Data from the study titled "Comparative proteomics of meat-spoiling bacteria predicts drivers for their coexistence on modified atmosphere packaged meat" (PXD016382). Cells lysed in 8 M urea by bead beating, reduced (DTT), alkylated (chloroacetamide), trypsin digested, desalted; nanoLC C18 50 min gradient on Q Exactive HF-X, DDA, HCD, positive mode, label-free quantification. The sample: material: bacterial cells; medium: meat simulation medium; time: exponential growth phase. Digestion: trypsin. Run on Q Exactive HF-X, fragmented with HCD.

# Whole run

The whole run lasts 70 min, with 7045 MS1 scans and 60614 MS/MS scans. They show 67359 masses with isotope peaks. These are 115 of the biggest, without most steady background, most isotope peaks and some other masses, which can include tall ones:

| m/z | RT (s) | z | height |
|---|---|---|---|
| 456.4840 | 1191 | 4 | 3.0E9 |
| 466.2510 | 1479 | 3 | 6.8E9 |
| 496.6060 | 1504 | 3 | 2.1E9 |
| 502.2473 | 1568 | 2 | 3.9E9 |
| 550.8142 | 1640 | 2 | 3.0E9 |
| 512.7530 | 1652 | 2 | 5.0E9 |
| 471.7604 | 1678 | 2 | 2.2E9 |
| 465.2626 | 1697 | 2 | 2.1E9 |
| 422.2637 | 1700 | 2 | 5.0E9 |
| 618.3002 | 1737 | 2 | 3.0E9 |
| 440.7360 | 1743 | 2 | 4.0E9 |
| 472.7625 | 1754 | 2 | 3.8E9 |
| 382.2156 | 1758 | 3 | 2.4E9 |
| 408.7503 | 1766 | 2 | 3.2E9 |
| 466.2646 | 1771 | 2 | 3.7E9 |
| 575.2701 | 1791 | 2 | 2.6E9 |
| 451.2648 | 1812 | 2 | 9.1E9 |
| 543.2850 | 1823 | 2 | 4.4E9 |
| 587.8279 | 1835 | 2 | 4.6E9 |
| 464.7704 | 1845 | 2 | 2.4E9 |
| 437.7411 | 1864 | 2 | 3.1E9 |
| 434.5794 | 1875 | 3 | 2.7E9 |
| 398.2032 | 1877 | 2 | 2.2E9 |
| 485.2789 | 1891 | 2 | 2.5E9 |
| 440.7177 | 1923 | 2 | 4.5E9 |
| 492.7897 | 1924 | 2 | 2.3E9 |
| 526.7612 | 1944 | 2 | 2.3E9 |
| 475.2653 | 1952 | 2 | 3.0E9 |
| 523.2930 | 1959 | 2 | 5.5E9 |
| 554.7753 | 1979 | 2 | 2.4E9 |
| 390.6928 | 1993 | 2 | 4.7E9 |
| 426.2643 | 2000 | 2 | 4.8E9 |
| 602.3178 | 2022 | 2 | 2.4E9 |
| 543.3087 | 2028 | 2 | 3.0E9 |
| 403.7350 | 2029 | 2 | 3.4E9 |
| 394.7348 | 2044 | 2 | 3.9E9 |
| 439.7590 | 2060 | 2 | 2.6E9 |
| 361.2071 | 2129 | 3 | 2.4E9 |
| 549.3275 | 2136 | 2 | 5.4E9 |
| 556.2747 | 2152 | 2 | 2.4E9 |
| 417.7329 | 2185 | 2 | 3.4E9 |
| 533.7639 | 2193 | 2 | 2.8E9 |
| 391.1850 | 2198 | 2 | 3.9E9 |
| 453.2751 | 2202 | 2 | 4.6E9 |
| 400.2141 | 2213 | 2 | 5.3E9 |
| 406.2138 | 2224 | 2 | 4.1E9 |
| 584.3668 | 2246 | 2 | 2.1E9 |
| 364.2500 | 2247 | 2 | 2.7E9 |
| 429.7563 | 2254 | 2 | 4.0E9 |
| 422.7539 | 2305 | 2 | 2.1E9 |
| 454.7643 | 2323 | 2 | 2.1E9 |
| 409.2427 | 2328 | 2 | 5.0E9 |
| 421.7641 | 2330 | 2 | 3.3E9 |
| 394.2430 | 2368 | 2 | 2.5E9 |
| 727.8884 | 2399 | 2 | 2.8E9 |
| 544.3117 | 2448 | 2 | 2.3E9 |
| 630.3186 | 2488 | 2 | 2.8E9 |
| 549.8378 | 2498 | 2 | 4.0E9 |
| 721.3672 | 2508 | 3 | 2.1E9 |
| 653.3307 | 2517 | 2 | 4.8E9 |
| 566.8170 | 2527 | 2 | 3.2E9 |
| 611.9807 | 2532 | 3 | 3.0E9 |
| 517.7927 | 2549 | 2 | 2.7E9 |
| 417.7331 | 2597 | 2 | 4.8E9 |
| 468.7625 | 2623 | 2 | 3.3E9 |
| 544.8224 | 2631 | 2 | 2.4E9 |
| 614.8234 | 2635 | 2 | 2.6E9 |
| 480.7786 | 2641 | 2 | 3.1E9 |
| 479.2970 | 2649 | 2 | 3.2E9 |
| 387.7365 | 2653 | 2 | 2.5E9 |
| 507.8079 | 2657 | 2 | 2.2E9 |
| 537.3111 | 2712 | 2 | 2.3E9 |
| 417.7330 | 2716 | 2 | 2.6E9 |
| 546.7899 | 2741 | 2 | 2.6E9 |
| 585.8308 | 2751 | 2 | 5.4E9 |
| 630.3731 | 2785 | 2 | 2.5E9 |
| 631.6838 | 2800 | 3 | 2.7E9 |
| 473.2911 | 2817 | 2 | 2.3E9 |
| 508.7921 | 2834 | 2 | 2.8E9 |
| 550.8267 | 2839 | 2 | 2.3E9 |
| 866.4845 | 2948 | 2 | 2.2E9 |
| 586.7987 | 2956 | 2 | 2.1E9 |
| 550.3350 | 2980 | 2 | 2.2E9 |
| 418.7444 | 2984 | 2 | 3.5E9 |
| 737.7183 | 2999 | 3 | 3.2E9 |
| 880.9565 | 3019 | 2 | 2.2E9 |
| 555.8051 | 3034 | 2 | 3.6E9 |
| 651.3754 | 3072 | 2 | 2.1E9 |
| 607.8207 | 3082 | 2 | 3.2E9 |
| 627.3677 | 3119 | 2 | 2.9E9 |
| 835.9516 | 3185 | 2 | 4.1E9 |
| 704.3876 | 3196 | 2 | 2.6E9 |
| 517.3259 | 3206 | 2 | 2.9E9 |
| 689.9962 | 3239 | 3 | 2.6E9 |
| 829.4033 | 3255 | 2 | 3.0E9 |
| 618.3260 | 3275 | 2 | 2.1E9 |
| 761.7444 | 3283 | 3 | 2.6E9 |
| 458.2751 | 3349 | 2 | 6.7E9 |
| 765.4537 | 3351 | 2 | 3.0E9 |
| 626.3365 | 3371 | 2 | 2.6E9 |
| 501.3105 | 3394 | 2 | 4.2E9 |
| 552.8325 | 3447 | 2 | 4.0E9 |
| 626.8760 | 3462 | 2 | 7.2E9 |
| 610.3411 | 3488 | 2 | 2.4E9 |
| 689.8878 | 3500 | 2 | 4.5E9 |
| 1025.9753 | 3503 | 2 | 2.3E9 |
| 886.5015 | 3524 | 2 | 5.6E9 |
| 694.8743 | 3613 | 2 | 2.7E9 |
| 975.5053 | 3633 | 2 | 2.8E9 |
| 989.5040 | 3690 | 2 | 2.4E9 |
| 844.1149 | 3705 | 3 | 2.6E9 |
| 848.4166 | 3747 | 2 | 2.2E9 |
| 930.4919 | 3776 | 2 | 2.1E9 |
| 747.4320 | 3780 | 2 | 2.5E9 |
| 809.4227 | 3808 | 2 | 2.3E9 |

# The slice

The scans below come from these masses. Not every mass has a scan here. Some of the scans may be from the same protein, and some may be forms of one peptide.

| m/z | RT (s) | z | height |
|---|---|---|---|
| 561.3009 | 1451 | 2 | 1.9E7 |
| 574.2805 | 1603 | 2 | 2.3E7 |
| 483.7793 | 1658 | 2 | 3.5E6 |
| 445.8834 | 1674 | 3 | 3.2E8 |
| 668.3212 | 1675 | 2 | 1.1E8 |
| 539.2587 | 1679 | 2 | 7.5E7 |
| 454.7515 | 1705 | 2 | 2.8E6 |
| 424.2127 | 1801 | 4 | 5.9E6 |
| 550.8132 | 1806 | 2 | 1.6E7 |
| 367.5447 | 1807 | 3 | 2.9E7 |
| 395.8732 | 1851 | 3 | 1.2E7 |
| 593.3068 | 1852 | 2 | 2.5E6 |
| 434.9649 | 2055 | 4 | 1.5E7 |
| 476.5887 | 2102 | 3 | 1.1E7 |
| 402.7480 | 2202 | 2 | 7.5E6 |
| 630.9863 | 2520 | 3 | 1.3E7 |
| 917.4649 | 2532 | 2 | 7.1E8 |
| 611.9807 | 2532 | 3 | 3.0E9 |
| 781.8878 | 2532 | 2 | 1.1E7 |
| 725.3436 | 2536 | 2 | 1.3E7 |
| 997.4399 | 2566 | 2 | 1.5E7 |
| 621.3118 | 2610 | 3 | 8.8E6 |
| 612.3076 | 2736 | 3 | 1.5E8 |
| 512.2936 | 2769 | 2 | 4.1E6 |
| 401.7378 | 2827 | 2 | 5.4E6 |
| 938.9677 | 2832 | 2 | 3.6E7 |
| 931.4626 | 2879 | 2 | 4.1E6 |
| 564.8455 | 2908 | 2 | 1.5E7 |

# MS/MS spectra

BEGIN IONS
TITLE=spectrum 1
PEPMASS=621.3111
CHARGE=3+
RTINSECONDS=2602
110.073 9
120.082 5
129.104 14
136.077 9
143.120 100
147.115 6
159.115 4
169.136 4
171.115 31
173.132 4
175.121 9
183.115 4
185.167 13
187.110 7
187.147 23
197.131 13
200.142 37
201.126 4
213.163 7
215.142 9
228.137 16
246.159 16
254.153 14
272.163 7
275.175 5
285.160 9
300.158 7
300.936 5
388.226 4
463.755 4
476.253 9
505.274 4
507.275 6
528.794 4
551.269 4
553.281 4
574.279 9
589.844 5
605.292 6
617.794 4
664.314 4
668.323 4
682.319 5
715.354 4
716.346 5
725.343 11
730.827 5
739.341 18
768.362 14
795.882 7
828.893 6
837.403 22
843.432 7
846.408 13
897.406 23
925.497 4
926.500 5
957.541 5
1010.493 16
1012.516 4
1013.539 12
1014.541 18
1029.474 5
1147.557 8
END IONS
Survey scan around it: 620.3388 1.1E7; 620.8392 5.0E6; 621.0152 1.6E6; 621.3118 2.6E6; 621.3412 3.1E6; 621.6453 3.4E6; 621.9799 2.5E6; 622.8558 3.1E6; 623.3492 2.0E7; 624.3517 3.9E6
Interpreted peaks:
* 175.121 = y1
* 246.159 = y2
* 476.253 = y4
* 605.292 = y5
* 768.362 = y6
* 897.406 = y7
* 1010.493 = y8
* 1147.557 = y9
* 574.279 = y9(2+)
* 617.794 = y10(2+)
* 682.319 = y11(2+)
* 739.341 = y12(2+)
* 795.882 = y13(2+)
* 846.408 = y14(2+)
* 171.115 = b2
* 272.163 = b3
* 730.827 = y12-17(2+)
* 837.403 = y14-18(2+)
* 254.153 = b3-18
* 143.120 = a2
* 187.147 = internal-IT-28
* 197.131 = internal-IT-18
* 200.142 = internal-IN-28
* 215.142 = internal-IT
* 228.137 = internal-IN
* 110.073 = immonium H
* 136.077 = immonium Y
Shortlist:
#1 GITINT[Formyl]SHIEYETEAR	likely
#2 GITINTS[Formyl]HIEYETEAR	long shot
Protein: Elongation factor Tu (tuf, A0A9Q3XTX4)

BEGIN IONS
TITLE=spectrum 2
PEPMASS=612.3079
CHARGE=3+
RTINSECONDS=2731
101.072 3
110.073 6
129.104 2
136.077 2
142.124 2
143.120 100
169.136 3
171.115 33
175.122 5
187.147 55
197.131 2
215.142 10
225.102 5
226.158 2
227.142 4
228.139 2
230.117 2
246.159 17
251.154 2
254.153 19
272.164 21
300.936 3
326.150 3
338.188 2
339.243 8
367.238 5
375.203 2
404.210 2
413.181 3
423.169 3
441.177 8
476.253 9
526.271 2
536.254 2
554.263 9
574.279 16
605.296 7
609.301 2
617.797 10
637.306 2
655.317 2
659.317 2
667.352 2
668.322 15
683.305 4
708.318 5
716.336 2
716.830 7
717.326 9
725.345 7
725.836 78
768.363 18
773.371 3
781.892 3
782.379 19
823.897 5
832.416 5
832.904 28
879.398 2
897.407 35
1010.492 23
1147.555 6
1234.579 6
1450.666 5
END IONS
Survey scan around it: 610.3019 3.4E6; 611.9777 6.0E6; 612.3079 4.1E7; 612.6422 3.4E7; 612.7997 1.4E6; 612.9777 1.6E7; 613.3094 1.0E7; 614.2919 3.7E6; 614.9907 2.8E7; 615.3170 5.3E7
Interpreted peaks:
* 175.122 = y1
* 246.159 = y2
* 375.203 = y3
* 476.253 = y4
* 605.296 = y5
* 768.363 = y6
* 897.407 = y7
* 1010.492 = y8
* 1147.555 = y9
* 574.279 = y9(2+)
* 1234.579 = y10
* 617.797 = y10(2+)
* 668.322 = y11(2+)
* 1450.666 = y12
* 725.836 = y12(2+)
* 782.379 = y13(2+)
* 832.904 = y14(2+)
* 171.115 = b2
* 272.164 = b3
* 230.117 = y4-17(2+)
* 879.398 = y7-18
* 659.317 = y11-18(2+)
* 716.830 = y12-18(2+)
* 717.326 = y12-17(2+)
* 773.371 = y13-18(2+)
* 823.897 = y14-18(2+)
* 254.153 = b3-18
* 367.238 = b4-18
* 404.210 = b8-18(2+)
* 143.120 = a2
* 187.147 = internal-IT-28
* 197.131 = internal-IT-18
* 215.142 = internal-IT
* 225.102 = internal-SH
* 251.154 = internal-HI
* 326.150 = internal-TSH
* 338.188 = internal-SHI
* 441.177 = internal-N[Deamidated]TSH
* 110.073 = immonium H
* 136.077 = immonium Y
Shortlist:
#1 GITIN[Deamidated]TSHIEYETEAR	near certain
Protein: Elongation factor Tu (tuf, A0A9Q3XTX4)

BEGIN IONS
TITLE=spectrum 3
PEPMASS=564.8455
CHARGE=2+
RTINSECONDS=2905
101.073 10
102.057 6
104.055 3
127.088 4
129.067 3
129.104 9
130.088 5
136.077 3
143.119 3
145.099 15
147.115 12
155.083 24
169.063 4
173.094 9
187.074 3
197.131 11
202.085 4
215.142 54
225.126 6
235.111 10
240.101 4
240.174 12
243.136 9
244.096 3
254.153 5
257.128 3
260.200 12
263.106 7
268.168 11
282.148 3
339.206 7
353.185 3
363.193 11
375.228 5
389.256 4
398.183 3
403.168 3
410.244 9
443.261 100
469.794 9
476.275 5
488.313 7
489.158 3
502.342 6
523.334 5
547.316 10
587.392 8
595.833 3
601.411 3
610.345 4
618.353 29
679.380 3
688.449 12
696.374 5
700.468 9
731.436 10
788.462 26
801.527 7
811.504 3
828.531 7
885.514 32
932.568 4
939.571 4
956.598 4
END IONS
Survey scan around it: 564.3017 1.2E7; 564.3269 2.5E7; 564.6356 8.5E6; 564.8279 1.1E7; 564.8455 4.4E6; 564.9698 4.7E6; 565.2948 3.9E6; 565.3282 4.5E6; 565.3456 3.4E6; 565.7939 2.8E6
Interpreted peaks:
* 147.115 = y1
* 260.200 = y2
* 375.228 = y3
* 488.313 = y4
* 700.468 = y6
* 828.531 = y7
* 956.598 = y8
* 173.094 = b2
* 129.104 = y1-18
* 130.088 = y1-17
* 811.504 = y7-17
* 939.571 = y8-17
* 469.794 = y8-18(2+)
* 155.083 = b2-18
* 145.099 = a2
* 101.073 = immonium Q
Shortlist:
#1 TAQQIVLDLK	very likely
Protein: Holliday junction branch migration complex subunit RuvA (ruvA, A0A9Q3SZ41)
Likely interfering peptide: ELPGIAAISEK, charge 2, m/z 564.33; its peaks: b2 243.136, y3 363.193, y4 476.275, y5 547.316, y6 618.353, y7 731.436, y8 788.462, y9 885.514

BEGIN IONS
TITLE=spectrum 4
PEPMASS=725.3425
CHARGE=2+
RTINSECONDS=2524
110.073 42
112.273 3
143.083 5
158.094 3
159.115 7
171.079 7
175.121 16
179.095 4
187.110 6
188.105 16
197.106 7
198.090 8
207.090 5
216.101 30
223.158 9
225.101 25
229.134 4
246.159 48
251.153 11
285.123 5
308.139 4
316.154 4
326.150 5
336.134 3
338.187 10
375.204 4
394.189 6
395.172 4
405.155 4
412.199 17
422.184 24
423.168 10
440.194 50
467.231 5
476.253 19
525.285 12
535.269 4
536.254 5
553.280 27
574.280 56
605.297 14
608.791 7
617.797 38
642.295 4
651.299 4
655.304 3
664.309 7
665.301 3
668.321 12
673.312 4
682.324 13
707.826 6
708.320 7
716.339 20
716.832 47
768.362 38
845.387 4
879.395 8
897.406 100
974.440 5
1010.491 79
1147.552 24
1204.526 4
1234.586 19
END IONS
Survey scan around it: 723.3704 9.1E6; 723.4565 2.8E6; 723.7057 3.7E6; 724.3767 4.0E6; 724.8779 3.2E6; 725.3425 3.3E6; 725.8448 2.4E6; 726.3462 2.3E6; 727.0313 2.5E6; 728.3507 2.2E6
Compared with scan 2, this peptide measures about 385.23 Da lighter. The peaks in common include scan 2's y6, y7, y8, y9, y9(2+), y10, y10(2+) and y11(2+).
Interpreted peaks:
* 175.121 = y1
* 246.159 = y2
* 375.204 = y3
* 476.253 = y4
* 605.297 = y5
* 768.362 = y6
* 897.406 = y7
* 1010.491 = y8
* 1147.552 = y9
* 574.280 = y9(2+)
* 1234.586 = y10
* 617.797 = y10(2+)
* 668.321 = y11(2+)
* 216.101 = b2
* 440.194 = b4
* 553.280 = b5
* 682.324 = b6
* 845.387 = b7
* 974.440 = b8
* 1204.526 = b10
* 158.094 = y1-17
* 229.134 = y2-17
* 879.395 = y7-18
* 608.791 = y10-18(2+)
* 198.090 = b2-18
* 285.123 = b3-18
* 422.184 = b4-18
* 423.168 = b4-17
* 535.269 = b5-18
* 536.254 = b5-17
* 664.309 = b6-18
* 665.301 = b6-17
* 188.105 = a2
* 412.199 = a4
* 525.285 = a5
* 716.339 = prec-18(2+)
* 716.832 = prec-17(2+)
* 197.106 = internal-SH-28
* 207.090 = internal-SH-18
* 223.158 = internal-HI-28
* 225.101 = internal-SH
* 251.153 = internal-HI
* 308.139 = internal-TSH-18
* 326.150 = internal-TSH
* 338.187 = internal-SHI
* 467.231 = internal-SHIE
* 110.073 = immonium H
Shortlist:
#1 NTSHIEYETEAR	near certain
Protein: Elongation factor Tu (tuf, A0A9Q3XTX4)

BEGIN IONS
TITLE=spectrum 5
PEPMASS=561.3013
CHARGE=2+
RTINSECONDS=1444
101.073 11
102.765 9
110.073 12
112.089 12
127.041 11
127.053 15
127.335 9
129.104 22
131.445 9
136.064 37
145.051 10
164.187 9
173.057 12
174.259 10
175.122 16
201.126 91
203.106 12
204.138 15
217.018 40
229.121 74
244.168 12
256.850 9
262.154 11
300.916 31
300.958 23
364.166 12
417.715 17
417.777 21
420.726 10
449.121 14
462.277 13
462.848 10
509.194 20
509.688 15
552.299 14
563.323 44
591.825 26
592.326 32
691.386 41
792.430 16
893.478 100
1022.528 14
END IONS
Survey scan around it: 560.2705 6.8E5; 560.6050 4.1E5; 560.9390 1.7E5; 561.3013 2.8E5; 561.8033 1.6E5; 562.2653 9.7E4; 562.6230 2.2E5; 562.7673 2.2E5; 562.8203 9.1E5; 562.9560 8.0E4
Interpreted peaks:
* 175.122 = y1
* 262.154 = y2
* 462.277 = y4
* 563.323 = y5
* 691.386 = y6
* 792.430 = y7
* 893.478 = y8
* 1022.528 = y9
* 229.121 = b2
* 201.126 = a2
* 552.299 = prec-18(2+)
* 203.106 = internal-TT
* 101.073 = immonium Q
* 112.089 = immonium R-17
Shortlist:
#1 VETTQTTVSR	near certain
Protein: Arginine repressor (argR, A0A9Q3SX45)

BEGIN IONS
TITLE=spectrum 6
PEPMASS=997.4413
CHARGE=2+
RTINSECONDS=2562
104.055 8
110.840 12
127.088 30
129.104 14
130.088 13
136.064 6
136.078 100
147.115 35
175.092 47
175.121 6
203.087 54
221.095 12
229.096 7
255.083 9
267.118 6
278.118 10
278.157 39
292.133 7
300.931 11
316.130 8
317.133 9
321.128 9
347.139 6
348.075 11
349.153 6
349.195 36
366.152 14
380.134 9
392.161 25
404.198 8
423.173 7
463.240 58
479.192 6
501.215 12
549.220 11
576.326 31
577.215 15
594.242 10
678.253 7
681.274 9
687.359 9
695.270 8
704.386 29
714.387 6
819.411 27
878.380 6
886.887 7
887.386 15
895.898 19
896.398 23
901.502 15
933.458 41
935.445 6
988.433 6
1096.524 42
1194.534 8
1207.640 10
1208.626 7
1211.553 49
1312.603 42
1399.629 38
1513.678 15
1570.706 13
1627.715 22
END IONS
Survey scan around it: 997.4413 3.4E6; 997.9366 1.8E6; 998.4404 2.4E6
Interpreted peaks: nothing assigned
Shortlist: unknown

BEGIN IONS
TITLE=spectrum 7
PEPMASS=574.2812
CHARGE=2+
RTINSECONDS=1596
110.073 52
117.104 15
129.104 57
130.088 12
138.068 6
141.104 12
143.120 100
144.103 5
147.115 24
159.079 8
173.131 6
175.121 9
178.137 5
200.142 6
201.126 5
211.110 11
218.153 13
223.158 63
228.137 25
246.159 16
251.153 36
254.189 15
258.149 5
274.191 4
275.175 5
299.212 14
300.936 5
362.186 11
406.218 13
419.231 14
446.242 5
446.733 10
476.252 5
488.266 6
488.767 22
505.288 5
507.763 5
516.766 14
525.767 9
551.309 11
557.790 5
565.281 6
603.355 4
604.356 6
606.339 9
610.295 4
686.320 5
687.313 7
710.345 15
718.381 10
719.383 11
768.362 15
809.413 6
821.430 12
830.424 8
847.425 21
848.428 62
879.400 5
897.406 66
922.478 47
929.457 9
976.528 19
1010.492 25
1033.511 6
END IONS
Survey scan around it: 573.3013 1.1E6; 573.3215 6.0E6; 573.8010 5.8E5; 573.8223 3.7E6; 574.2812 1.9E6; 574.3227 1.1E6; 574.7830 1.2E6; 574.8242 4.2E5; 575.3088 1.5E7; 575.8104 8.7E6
Compared with scan 4, this peptide measures about 302.12 Da lighter. Shared peaks include that scan's y1, y2, y4, y6, y7 and y8. Moved by the same mass: scan 4's b5 to 251.153 (b2 here).
Interpreted peaks:
* 175.121 = y1
* 246.159 = y2
* 476.252 = y4
* 768.362 = y6
* 897.406 = y7
* 1010.492 = y8
* 251.153 = b2
* 879.400 = y7-18
* 362.186 = b3-18
* 223.158 = a2
* 110.073 = immonium H
Shortlist:
#1 HIEYETEAR	near certain
Protein: Elongation factor Tu (tuf, A0A9Q3XTX4)

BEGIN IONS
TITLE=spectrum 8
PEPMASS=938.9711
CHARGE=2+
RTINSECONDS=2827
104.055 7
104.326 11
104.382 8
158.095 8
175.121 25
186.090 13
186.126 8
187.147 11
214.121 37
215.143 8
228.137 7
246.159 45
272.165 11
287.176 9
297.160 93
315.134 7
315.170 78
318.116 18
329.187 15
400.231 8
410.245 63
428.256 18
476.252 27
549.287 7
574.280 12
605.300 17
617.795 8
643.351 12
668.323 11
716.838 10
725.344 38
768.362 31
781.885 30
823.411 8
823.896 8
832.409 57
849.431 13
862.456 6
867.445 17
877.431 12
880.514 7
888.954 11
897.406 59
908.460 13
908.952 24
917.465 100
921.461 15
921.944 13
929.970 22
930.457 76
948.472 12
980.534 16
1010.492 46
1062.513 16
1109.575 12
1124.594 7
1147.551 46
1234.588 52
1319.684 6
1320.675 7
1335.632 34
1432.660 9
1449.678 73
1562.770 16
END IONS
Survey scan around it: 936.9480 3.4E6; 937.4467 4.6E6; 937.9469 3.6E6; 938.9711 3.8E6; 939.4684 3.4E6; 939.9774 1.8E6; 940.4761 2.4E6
Compared with scan 2, the neutral mass is about 42.03 Da heavier. The peaks in common include that scan's y6, y7, y8, y9, y9(2+), y10, y10(2+) and y11(2+).
Interpreted peaks:
* 175.121 = y1
* 246.159 = y2
* 476.252 = y4
* 605.300 = y5
* 768.362 = y6
* 897.406 = y7
* 1010.492 = y8
* 1147.551 = y9
* 574.280 = y9(2+)
* 1234.588 = y10
* 617.795 = y10(2+)
* 1335.632 = y11
* 668.323 = y11(2+)
* 1449.678 = y12
* 725.344 = y12(2+)
* 1562.770 = y13
* 781.885 = y13(2+)
* 832.409 = y14(2+)
* 888.954 = y15(2+)
* 214.121 = b2
* 315.170 = b3
* 428.256 = b4
* 643.351 = b6
* 867.445 = b8
* 980.534 = b9
* 1109.575 = b10
* 158.095 = y1-17
* 1432.660 = y12-17
* 823.411 = y14-18(2+)
* 823.896 = y14-17(2+)
* 297.160 = b3-18
* 410.245 = b4-18
* 849.431 = b8-18
* 186.126 = a2
* 287.176 = a3
* 929.970 = prec-18(2+)
* 930.457 = prec-17(2+)
* 187.147 = internal-IT-28
* 215.143 = internal-IT
* 228.137 = internal-IN
* 329.187 = internal-TIN
Shortlist:
#1 [Carbamyl]-GITINTSHIEYETEAR	very likely
Protein: Elongation factor Tu (tuf, A0A9Q3XTX4)

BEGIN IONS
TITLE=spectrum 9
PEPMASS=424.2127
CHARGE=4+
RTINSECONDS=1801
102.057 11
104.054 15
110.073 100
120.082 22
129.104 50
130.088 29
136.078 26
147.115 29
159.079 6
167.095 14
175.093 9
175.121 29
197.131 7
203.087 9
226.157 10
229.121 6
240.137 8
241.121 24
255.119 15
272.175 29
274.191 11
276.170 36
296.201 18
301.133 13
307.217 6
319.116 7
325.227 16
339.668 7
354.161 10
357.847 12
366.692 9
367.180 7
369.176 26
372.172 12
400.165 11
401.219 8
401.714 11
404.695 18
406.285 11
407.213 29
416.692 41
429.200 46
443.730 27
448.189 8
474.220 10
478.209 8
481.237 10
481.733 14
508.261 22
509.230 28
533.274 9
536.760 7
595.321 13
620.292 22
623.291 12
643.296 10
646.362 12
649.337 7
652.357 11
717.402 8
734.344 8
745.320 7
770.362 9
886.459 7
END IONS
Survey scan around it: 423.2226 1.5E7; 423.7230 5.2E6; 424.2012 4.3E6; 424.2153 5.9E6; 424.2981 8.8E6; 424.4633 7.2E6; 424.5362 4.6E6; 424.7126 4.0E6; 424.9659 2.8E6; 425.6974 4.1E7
Interpreted peaks:
* 147.115 = y1
* 595.321 = y5
* 366.692 = y6(2+)
* 886.459 = y8
* 443.730 = y8(2+)
* 536.760 = y10(2+)
* 301.133 = b2
* 372.172 = b3
* 509.230 = b4
* 255.119 = b4(2+)
* 369.176 = b6(2+)
* 404.695 = b7(2+)
* 481.733 = b9(2+)
* 367.180 = b10(3+)
* 643.296 = b12(2+)
* 429.200 = b12(3+)
* 129.104 = y1-18
* 130.088 = y1-17
* 354.161 = b3-18
* 481.237 = a4
* 229.121 = internal-ID
* 478.209 = internal-PGHAD
* 110.073 = immonium H
* 136.078 = immonium Y
Shortlist:
#1 HYAHIDAPGHADYVK	near certain
Protein: Elongation factor Tu (tuf, A0A9Q3XTX4)

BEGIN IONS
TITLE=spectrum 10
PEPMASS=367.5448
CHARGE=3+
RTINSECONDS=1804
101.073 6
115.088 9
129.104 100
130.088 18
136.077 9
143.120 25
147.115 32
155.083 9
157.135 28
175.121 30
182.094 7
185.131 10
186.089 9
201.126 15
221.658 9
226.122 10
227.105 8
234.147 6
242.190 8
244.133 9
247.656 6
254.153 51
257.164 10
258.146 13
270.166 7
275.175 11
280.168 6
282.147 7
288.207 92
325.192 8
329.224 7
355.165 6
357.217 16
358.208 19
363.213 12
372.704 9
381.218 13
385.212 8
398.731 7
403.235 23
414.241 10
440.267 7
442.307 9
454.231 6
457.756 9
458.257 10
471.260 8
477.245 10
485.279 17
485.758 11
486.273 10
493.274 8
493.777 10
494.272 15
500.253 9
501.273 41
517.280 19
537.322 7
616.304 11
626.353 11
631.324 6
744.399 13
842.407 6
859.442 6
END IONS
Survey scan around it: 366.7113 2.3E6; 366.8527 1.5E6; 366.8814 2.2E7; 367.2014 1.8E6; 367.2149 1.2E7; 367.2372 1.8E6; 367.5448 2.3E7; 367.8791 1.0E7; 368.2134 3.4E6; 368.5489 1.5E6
Interpreted peaks:
* 175.121 = y1
* 288.207 = y2
* 403.235 = y3
* 517.280 = y4
* 631.324 = y5
* 859.442 = y7
* 494.272 = y8(2+)
* 242.190 = b2
* 357.217 = b3
* 500.253 = y4-17
* 842.407 = y7-17
* 485.758 = y8-17(2+)
* 329.224 = a3
* 471.260 = internal-KDIN
Shortlist:
#1 IKDINNDLR	near certain
Protein: Arginine repressor (argR, A0A9Q3SX45)

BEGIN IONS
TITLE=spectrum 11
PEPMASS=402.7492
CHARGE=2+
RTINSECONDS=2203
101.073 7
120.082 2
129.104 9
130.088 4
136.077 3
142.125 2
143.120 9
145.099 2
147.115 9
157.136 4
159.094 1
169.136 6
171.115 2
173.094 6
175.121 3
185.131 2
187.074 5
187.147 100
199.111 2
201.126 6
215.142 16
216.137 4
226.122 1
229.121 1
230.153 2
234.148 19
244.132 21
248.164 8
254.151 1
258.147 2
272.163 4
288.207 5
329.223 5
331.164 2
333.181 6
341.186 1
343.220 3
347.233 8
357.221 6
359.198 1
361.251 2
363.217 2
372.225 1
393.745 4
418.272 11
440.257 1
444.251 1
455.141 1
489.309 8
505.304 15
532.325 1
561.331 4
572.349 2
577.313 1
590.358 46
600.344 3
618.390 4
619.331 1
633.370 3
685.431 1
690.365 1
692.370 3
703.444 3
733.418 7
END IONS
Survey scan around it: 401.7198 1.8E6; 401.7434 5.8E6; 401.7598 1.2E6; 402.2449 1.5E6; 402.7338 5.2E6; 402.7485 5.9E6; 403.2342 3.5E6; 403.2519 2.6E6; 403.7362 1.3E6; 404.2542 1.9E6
Interpreted peaks:
* 147.115 = y1
* 234.148 = y2
* 347.233 = y3
* 418.272 = y4
* 489.309 = y5
* 590.358 = y6
* 703.444 = y7
* 215.142 = b2
* 129.104 = y1-18
* 130.088 = y1-17
* 216.137 = y2-18
* 329.223 = y3-18
* 201.126 = y4-17(2+)
* 572.349 = y6-18
* 685.431 = y7-18
* 343.220 = y7-18(2+)
* 440.257 = b5-18
* 187.147 = a2
* 393.745 = prec-18(2+)
* 145.099 = internal-TA-28
* 157.136 = internal-AI-28
* 173.094 = internal-TA
* 185.131 = internal-AI
* 226.122 = internal-TAA-18
* 244.132 = internal-TAA
* 254.151 = internal-AIS-18
* 272.163 = internal-AIS
* 357.221 = internal-LTAA
Shortlist:
#1 TLTAAISK	near certain
Protein: Elongation factor Tu (tuf, A0A9Q3XTX4)

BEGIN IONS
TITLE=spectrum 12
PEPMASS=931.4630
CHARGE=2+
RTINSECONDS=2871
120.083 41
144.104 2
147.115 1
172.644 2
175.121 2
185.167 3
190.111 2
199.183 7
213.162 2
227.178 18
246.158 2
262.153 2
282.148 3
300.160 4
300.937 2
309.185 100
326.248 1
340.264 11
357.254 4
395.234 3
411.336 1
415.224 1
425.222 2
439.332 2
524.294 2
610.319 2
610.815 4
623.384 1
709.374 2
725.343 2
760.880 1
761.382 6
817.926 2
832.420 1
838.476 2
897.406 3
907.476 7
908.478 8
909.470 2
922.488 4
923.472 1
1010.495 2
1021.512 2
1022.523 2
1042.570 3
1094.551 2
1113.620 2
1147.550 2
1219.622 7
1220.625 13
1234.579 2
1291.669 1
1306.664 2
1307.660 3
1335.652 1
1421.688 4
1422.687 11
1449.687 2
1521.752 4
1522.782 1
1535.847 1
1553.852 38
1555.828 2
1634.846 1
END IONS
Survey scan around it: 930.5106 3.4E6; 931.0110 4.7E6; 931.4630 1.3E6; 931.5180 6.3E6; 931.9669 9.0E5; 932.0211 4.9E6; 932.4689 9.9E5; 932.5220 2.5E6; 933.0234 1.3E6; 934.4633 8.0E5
Interpreted peaks:
* 175.121 = y1
* 246.158 = y2
* 897.406 = y7
* 1010.495 = y8
* 1147.550 = y9
* 1234.579 = y10
* 1335.652 = y11
* 1449.687 = y12
* 725.343 = y12(2+)
* 832.420 = y14(2+)
* 300.160 = b3
* 1094.551 = b10
* 282.148 = b3-18
* 395.234 = b4-18
* 610.319 = b6-18
Shortlist:
#1 [Formyl]-GITINTSHIEYETEAR	long shot
#2 GIT[Formyl]INTSHIEYETEAR	long shot
Protein: Elongation factor Tu (tuf, A0A9Q3XTX4), if the peptide is right

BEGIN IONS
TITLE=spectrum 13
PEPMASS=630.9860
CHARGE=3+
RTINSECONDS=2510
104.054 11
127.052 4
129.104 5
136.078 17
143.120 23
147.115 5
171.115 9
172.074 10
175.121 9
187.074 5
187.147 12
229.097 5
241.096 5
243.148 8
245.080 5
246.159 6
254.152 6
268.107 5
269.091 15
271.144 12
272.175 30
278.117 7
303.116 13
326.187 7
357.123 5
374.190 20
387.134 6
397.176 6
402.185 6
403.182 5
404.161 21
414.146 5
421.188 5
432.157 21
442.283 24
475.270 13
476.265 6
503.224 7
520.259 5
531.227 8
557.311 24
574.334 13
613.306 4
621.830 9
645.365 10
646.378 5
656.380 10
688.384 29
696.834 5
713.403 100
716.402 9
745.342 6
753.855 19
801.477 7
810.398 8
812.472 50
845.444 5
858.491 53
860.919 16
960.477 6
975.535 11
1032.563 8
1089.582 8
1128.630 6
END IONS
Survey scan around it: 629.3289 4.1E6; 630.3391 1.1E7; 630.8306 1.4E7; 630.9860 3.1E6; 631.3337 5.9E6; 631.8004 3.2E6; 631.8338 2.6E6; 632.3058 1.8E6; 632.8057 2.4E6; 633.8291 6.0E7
Interpreted peaks:
* 175.121 = y1
* 246.159 = y2
* 696.834 = y11(2+)
* 753.855 = y12(2+)
* 810.398 = y13(2+)
* 860.919 = y14(2+)
* 171.115 = b2
* 745.342 = y12-17(2+)
* 254.152 = b3-18
* 143.120 = a2
* 136.078 = immonium Y
Shortlist:
#1 GITINTSH[Carbamidomethyl]IEYETEAR	long shot
#2 GITINTSHIE[Carbamidomethyl]YETEAR	long shot
Protein: Elongation factor Tu (tuf, A0A9Q3XTX4), if the peptide is right

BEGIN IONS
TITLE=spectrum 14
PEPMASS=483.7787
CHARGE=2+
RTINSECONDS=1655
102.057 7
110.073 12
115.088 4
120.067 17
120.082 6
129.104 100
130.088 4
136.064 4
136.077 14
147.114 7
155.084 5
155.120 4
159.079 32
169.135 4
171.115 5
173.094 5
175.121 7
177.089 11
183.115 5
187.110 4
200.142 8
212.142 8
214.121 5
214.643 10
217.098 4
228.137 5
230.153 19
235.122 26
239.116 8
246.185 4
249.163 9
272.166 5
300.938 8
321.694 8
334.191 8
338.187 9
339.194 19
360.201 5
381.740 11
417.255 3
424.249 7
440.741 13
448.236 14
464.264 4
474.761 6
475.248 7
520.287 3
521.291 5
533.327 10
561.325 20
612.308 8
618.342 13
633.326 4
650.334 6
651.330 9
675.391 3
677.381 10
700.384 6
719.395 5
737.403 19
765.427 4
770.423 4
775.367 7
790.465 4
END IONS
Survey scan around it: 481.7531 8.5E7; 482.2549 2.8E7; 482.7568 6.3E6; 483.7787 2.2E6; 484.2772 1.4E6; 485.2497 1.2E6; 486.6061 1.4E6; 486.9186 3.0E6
Interpreted peaks:
* 120.067 = y1
* 177.089 = y2
* 737.403 = y7
* 230.153 = b2
* 464.264 = b4
* 677.381 = b6
* 339.194 = b6(2+)
* 790.465 = b7
* 424.249 = b8(2+)
* 102.057 = y1-18
* 159.079 = y2-18
* 272.166 = y3-18
* 719.395 = y7-18
* 360.201 = y7-18(2+)
* 212.142 = b2-18
* 334.191 = internal-PHV
* 448.236 = internal-PHVN
* 561.325 = internal-PHVNI
* 618.342 = internal-PHVNIG
* 110.073 = immonium H
Shortlist:
#1 TKPHVNIGT	near certain
Protein: Elongation factor Tu (tuf, A0A9Q3XTX4)

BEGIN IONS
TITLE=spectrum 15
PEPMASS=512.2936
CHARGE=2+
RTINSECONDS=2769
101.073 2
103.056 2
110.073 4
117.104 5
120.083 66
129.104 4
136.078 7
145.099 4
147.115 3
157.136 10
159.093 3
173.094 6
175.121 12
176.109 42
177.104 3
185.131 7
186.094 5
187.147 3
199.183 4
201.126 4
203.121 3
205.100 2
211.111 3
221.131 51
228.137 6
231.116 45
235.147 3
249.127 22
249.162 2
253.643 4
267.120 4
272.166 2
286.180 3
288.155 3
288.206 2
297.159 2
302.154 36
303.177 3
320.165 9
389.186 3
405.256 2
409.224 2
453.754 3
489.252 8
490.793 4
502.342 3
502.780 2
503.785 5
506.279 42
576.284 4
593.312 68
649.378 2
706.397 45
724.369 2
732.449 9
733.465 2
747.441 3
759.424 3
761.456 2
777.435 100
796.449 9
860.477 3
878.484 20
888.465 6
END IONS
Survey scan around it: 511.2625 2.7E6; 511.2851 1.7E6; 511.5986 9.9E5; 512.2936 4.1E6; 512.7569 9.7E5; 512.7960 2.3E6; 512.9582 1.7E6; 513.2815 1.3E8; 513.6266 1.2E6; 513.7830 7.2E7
Interpreted peaks:
* 175.121 = y1
* 288.206 = y2
* 502.342 = y4
* 649.378 = y5
* 796.449 = y6
* 228.137 = b2
* 732.449 = y6-64
* 453.754 = y7-18(2+)
* 211.111 = b2-17
* 503.785 = prec-17(2+)
* 101.073 = immonium Q
* 120.083 = immonium F
Shortlist:
#1 VQFM[Oxidation]TIIR	very likely
Protein: Arginine repressor (argR, A0A9Q3SX45)
Likely interfering peptide: FTALSPSFR, charge 2, m/z 513.28; its peaks: b2 249.127, b3 320.165, y3 409.224, y4 506.279, y5 593.312, y6 706.397, y7 777.435, y8 878.484

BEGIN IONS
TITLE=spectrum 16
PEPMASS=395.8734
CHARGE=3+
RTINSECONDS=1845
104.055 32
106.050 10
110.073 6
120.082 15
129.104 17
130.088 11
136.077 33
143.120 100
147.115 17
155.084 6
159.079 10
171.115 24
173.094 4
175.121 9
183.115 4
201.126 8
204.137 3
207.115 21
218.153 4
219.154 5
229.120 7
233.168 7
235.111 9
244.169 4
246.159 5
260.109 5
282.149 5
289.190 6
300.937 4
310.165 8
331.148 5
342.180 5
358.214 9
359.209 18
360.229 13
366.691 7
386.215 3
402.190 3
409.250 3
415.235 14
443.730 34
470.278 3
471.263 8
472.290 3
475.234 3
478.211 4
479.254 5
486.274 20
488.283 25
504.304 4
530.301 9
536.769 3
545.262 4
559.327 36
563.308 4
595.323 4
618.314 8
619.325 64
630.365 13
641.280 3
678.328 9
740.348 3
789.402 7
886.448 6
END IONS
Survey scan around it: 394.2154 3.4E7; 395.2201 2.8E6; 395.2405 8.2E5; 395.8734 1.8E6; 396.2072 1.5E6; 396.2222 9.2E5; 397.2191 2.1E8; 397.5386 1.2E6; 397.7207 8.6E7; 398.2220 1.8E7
Relative to scan 9, this peptide measures about 508.22 Da lighter. The peaks in common include that scan's y1, y5, y6(2+), y8, y8(2+) and y10(2+).
Interpreted peaks:
* 147.115 = y1
* 409.250 = y3
* 595.323 = y5
* 366.691 = y6(2+)
* 789.402 = y7
* 886.448 = y8
* 443.730 = y8(2+)
* 479.254 = y9(2+)
* 536.769 = y10(2+)
* 229.120 = b2
* 129.104 = y1-18
* 130.088 = y1-17
* 282.149 = b3-18
* 201.126 = a2
* 110.073 = immonium H
* 136.077 = immonium Y
Shortlist:
#1 IDAPGHADYVK	near certain
Protein: Elongation factor Tu (tuf, A0A9Q3XTX4)

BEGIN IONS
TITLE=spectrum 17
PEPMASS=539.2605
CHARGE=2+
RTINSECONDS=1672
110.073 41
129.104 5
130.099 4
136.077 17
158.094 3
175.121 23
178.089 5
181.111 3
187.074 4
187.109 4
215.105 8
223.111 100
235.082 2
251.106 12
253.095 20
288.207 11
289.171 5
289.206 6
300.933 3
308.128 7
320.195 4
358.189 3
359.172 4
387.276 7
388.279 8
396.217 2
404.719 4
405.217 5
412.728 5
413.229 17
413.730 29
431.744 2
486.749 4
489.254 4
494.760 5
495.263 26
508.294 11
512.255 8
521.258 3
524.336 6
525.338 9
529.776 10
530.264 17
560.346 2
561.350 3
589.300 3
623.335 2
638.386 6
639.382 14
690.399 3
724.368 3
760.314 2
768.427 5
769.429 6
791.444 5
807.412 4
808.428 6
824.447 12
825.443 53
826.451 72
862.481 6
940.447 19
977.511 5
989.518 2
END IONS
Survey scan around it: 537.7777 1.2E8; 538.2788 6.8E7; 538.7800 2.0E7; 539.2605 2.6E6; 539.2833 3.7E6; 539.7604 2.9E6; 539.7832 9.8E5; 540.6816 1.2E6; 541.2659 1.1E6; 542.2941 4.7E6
Interpreted peaks:
* 175.121 = y1
* 288.207 = y2
* 508.294 = y4
* 724.368 = y6
* 940.447 = y8
* 253.095 = b2
* 158.094 = y1-17
* 807.412 = y7-18
* 235.082 = b2-18
* 110.073 = immonium H
* 136.077 = immonium Y
Shortlist:
#1 HDTTDGYIR	near certain
Protein: Holliday junction branch migration complex subunit RuvA (ruvA, A0A9Q3SZ41)
Likely interfering peptide: SYGENHVLR, charge 2, m/z 537.78; its peaks: b2 251.106, b3 308.128, y3 387.276, y4 524.336, y7 824.447

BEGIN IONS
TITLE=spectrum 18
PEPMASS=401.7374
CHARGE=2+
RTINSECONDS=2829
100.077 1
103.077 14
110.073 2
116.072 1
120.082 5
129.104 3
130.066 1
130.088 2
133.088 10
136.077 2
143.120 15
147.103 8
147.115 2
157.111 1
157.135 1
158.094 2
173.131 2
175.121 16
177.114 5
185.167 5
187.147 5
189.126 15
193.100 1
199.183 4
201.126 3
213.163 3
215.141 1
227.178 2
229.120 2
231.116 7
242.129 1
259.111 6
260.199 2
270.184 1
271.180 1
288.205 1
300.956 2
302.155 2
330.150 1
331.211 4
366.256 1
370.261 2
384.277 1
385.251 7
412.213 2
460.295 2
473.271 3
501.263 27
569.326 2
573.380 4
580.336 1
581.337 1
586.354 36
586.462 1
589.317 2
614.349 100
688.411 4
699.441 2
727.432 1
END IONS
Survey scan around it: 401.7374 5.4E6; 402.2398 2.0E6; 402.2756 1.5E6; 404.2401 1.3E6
Interpreted peaks:
* 189.126 = y2
* 501.263 = b4
* 614.349 = b5
* 727.432 = b6
* 412.213 = b3-18
* 242.129 = b4-18(2+)
* 227.178 = internal-LI
Shortlist:
#1 RWSALIG	toss-up
Protein: Arginine repressor (argR, A0A9Q3SX45), if the peptide is right

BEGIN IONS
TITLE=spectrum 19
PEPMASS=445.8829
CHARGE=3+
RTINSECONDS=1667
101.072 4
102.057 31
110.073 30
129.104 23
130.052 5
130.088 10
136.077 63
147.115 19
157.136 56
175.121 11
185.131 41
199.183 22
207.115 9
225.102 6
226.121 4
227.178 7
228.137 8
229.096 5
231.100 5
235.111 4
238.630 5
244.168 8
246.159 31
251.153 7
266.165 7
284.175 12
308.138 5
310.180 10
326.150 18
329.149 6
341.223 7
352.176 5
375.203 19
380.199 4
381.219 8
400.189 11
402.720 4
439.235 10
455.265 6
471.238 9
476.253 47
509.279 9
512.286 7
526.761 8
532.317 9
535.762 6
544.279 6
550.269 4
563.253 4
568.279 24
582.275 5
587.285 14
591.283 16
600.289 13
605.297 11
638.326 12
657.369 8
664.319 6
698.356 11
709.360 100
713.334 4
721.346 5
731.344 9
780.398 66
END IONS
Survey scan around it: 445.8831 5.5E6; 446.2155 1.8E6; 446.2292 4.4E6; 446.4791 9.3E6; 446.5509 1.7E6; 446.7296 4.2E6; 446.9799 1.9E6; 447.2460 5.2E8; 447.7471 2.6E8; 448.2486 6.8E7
Compared with scan 4, this peptide measures about 114.04 Da lighter. Recurring here: that scan's y1, y2, y3, y4 and y5. Moved by the same mass: that scan's b4 to 326.150 (b3 here), b5 to 439.235 (b4 here), b6 to 568.279 (b5 here), b7 to 731.344 (b6 here).
Interpreted peaks:
* 175.121 = y1
* 246.159 = y2
* 375.203 = y3
* 476.253 = y4
* 238.630 = y4(2+)
* 605.297 = y5
* 326.150 = b3
* 439.235 = b4
* 568.279 = b5
* 731.344 = b6
* 587.285 = y5-18
* 308.138 = b3-18
* 550.269 = b5-18
* 713.334 = b6-18
* 380.199 = internal-HIE
* 102.057 = immonium E
* 110.073 = immonium H
* 136.077 = immonium Y
Shortlist:
#1 TSHIEYETEAR	near certain
Protein: Elongation factor Tu (tuf, A0A9Q3XTX4)

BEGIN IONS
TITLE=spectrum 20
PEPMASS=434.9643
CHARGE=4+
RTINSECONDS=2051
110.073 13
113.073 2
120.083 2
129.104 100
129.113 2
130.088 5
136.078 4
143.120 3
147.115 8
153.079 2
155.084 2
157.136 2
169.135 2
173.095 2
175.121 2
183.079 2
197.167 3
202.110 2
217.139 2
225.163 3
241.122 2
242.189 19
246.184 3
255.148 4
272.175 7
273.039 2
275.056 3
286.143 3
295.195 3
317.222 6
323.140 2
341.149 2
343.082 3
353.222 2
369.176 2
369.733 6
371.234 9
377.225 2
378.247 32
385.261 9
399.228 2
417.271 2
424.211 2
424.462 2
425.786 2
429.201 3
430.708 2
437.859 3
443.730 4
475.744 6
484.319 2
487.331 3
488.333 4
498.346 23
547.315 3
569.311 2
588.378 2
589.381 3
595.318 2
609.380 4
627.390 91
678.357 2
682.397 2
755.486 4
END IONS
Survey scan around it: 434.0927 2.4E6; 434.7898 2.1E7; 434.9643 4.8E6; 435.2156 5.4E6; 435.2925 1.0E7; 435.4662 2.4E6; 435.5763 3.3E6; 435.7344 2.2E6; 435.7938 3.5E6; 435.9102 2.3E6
Interpreted peaks: nothing assigned
Shortlist: unknown

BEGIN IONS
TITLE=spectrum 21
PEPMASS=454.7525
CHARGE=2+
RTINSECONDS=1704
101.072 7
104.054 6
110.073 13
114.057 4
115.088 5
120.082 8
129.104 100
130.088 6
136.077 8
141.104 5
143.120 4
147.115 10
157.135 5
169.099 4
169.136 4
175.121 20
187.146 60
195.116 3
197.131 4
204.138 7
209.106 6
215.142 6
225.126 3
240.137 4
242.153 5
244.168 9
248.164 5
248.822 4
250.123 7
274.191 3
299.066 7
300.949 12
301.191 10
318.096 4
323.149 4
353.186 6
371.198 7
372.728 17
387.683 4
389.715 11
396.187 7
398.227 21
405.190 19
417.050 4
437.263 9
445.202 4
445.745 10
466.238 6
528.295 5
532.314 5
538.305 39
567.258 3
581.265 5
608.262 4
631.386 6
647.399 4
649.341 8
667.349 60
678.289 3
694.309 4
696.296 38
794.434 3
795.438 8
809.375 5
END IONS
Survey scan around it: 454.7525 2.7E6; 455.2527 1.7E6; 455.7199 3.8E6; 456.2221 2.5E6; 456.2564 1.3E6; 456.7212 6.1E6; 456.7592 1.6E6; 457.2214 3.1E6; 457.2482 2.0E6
Interpreted peaks:
* 175.121 = y1
* 274.191 = y2
* 538.305 = y4
* 667.349 = y5
* 398.227 = y6(2+)
* 114.057 = b1
* 242.153 = b2
* 371.198 = b3
* 649.341 = y5-18
* 389.715 = y6-17(2+)
* 225.126 = b2-17
* 353.186 = b3-18
* 445.745 = prec-18(2+)
* 136.077 = immonium Y
Shortlist:
#1 [Acetyl]-AKETYVR	near certain
Protein: Elongation factor Tu (tuf, A0A9Q3XTX4)
Likely interfering peptide: TIDDSMTK, charge 2, m/z 455.72; its peaks: y1 147.115, b2 215.142, y2 248.164, b4 445.202, y4 466.238, y5 581.265, y6 696.296

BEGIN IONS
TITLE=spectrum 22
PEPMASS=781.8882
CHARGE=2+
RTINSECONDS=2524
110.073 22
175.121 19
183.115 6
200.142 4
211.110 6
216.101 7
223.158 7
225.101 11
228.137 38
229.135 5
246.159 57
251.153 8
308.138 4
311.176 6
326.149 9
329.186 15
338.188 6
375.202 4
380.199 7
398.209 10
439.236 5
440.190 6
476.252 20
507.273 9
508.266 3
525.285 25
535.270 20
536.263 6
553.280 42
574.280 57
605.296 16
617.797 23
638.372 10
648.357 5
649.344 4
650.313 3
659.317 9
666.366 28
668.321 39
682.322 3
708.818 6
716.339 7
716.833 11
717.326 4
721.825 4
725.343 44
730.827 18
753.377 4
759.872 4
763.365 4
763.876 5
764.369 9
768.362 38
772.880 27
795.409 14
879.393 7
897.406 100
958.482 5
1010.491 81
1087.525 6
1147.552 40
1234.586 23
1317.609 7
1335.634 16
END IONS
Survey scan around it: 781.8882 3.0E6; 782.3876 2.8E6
Against scan 4, the neutral mass is about 113.09 Da heavier. Recurring here: scan 4's y6, y7, y8, y9, y9(2+), y10, y10(2+) and y11(2+). Shifted by that mass: that scan's b2 to 329.186 (b3 here), b4 to 553.280 (b5 here), b5 to 666.366 (b6 here), b6 to 795.409 (b7 here), b7 to 958.482 (b8 here).
Interpreted peaks:
* 175.121 = y1
* 246.159 = y2
* 375.202 = y3
* 476.252 = y4
* 605.296 = y5
* 768.362 = y6
* 897.406 = y7
* 1010.491 = y8
* 1147.552 = y9
* 574.280 = y9(2+)
* 1234.586 = y10
* 617.797 = y10(2+)
* 1335.634 = y11
* 668.321 = y11(2+)
* 725.343 = y12(2+)
* 228.137 = b2
* 329.186 = b3
* 553.280 = b5
* 666.366 = b6
* 795.409 = b7
* 398.209 = b7(2+)
* 958.482 = b8
* 1087.525 = b9
* 1317.609 = b11
* 229.135 = y2-17
* 879.393 = y7-18
* 659.317 = y11-18(2+)
* 716.339 = y12-18(2+)
* 716.833 = y12-17(2+)
* 211.110 = b2-17
* 311.176 = b3-18
* 535.270 = b5-18
* 648.357 = b6-18
* 649.344 = b6-17
* 200.142 = a2
* 525.285 = a5
* 638.372 = a6
* 772.880 = prec-18(2+)
* 216.101 = internal-NT
* 223.158 = internal-HI-28
* 225.101 = internal-SH
* 251.153 = internal-HI
* 308.138 = internal-TSH-18
* 326.149 = internal-TSH
* 338.188 = internal-SHI
* 380.199 = internal-HIE
* 439.236 = internal-TSHI
* 110.073 = immonium H
Shortlist:
#1 INTSHIEYETEAR	near certain
Protein: Elongation factor Tu (tuf, A0A9Q3XTX4)

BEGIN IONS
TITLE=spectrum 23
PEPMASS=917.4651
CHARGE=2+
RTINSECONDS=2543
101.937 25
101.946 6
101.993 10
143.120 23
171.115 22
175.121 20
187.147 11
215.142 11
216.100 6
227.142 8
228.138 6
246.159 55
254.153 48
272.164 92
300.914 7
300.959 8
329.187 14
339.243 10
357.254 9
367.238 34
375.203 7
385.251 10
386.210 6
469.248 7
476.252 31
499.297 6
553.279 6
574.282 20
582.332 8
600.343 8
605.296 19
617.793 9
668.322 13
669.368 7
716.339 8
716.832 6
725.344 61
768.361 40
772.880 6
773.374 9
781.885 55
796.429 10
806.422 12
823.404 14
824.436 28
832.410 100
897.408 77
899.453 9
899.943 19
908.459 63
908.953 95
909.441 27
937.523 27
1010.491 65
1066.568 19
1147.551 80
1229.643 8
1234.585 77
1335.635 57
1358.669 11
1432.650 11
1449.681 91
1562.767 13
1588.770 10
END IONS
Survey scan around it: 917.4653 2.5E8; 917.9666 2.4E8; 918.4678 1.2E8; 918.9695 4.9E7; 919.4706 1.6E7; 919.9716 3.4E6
Against scan 2, this peptide measures about 0.99 Da lighter. Shared peaks include that scan's y6, y7, y8, y9, y9(2+), y10, y10(2+) and y11(2+). Moved by the same mass, divided by the ion's charge: scan 2's y12 to 1449.681, y12(2+) to 725.344, y13(2+) to 781.885, y14(2+) to 832.410.
Interpreted peaks:
* 175.121 = y1
* 246.159 = y2
* 375.203 = y3
* 476.252 = y4
* 605.296 = y5
* 768.361 = y6
* 897.408 = y7
* 1010.491 = y8
* 1147.551 = y9
* 574.282 = y9(2+)
* 1234.585 = y10
* 617.793 = y10(2+)
* 1335.635 = y11
* 668.322 = y11(2+)
* 1449.681 = y12
* 725.344 = y12(2+)
* 1562.767 = y13
* 781.885 = y13(2+)
* 832.410 = y14(2+)
* 171.115 = b2
* 272.164 = b3
* 385.251 = b4
* 499.297 = b5
* 600.343 = b6
* 824.436 = b8
* 937.523 = b9
* 1066.568 = b10
* 1229.643 = b11
* 1358.669 = b12
* 1588.770 = b14
* 1432.650 = y12-17
* 716.339 = y12-18(2+)
* 716.832 = y12-17(2+)
* 772.880 = y13-18(2+)
* 773.374 = y13-17(2+)
* 823.404 = y14-18(2+)
* 254.153 = b3-18
* 367.238 = b4-18
* 582.332 = b6-18
* 669.368 = b7-18
* 806.422 = b8-18
* 143.120 = a2
* 357.254 = a4
* 908.459 = prec-18(2+)
* 908.953 = prec-17(2+)
* 187.147 = internal-IT-28
* 215.142 = internal-IT
* 216.100 = internal-NT
* 228.138 = internal-IN
* 329.187 = internal-TIN
Shortlist:
#1 GITINTSHIEYETEAR	near certain
Protein: Elongation factor Tu (tuf, A0A9Q3XTX4)

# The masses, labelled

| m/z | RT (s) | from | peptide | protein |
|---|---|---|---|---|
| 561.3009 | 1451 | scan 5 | VETTQTTVSR | argR |
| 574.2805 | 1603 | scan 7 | HIEYETEAR | tuf |
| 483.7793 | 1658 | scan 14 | TKPHVNIGT | tuf |
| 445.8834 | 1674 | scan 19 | TSHIEYETEAR | tuf |
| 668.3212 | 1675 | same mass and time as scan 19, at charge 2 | TSHIEYETEAR | tuf |
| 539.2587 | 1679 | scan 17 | HDTTDGYIR | ruvA |
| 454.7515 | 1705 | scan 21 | [Acetyl]-AKETYVR | tuf |
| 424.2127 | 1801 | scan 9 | HYAHIDAPGHADYVK | tuf |
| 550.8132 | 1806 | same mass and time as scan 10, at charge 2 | IKDINNDLR | argR |
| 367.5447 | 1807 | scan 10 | IKDINNDLR | argR |
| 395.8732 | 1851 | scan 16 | IDAPGHADYVK | tuf |
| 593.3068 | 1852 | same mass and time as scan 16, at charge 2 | IDAPGHADYVK | tuf |
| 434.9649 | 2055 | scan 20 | unknown | - |
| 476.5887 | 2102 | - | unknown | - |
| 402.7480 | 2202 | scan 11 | TLTAAISK | tuf |
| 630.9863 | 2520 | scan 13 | GITINTSH[Carbamidomethyl]IEYETEAR (only a guess) | tuf, if the peptide is right |
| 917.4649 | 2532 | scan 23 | GITINTSHIEYETEAR | tuf |
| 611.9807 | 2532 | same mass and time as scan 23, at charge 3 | GITINTSHIEYETEAR | tuf |
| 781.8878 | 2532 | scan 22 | INTSHIEYETEAR | tuf |
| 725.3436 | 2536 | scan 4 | NTSHIEYETEAR | tuf |
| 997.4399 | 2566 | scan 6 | unknown | - |
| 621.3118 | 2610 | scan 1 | GITINT[Formyl]SHIEYETEAR (site uncertain) | tuf |
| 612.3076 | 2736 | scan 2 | GITIN[Deamidated]TSHIEYETEAR | tuf |
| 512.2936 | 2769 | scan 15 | VQFM[Oxidation]TIIR | argR |
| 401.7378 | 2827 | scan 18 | RWSALIG (only a guess) | argR, if the peptide is right |
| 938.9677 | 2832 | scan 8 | [Carbamyl]-GITINTSHIEYETEAR | tuf |
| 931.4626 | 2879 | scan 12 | [Formyl]-GITINTSHIEYETEAR (only a guess) | tuf, if the peptide is right |
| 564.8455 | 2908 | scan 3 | TAQQIVLDLK | ruvA |

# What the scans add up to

- Scans 1, 2, 4, 7, 8, 9, 11, 14, 16, 19, 21, 22 and 23: 10 peptides of Elongation factor Tu (tuf, A0A9Q3XTX4). These scans cover residues 2-17, 27-34 and 60-90 of its 395 residues. Scans 12 and 13 may belong here too.
- Scans 3 and 17: 2 peptides of Holliday junction branch migration complex subunit RuvA (ruvA, A0A9Q3SZ41). These scans cover residues 118-127 and 180-188 of its 196 residues.
- Scans 5, 10 and 15: 3 peptides of Arginine repressor (argR, A0A9Q3SX45). These scans cover residues 35-44, 54-62 and 96-103 of its 156 residues. Scan 18 may belong here too.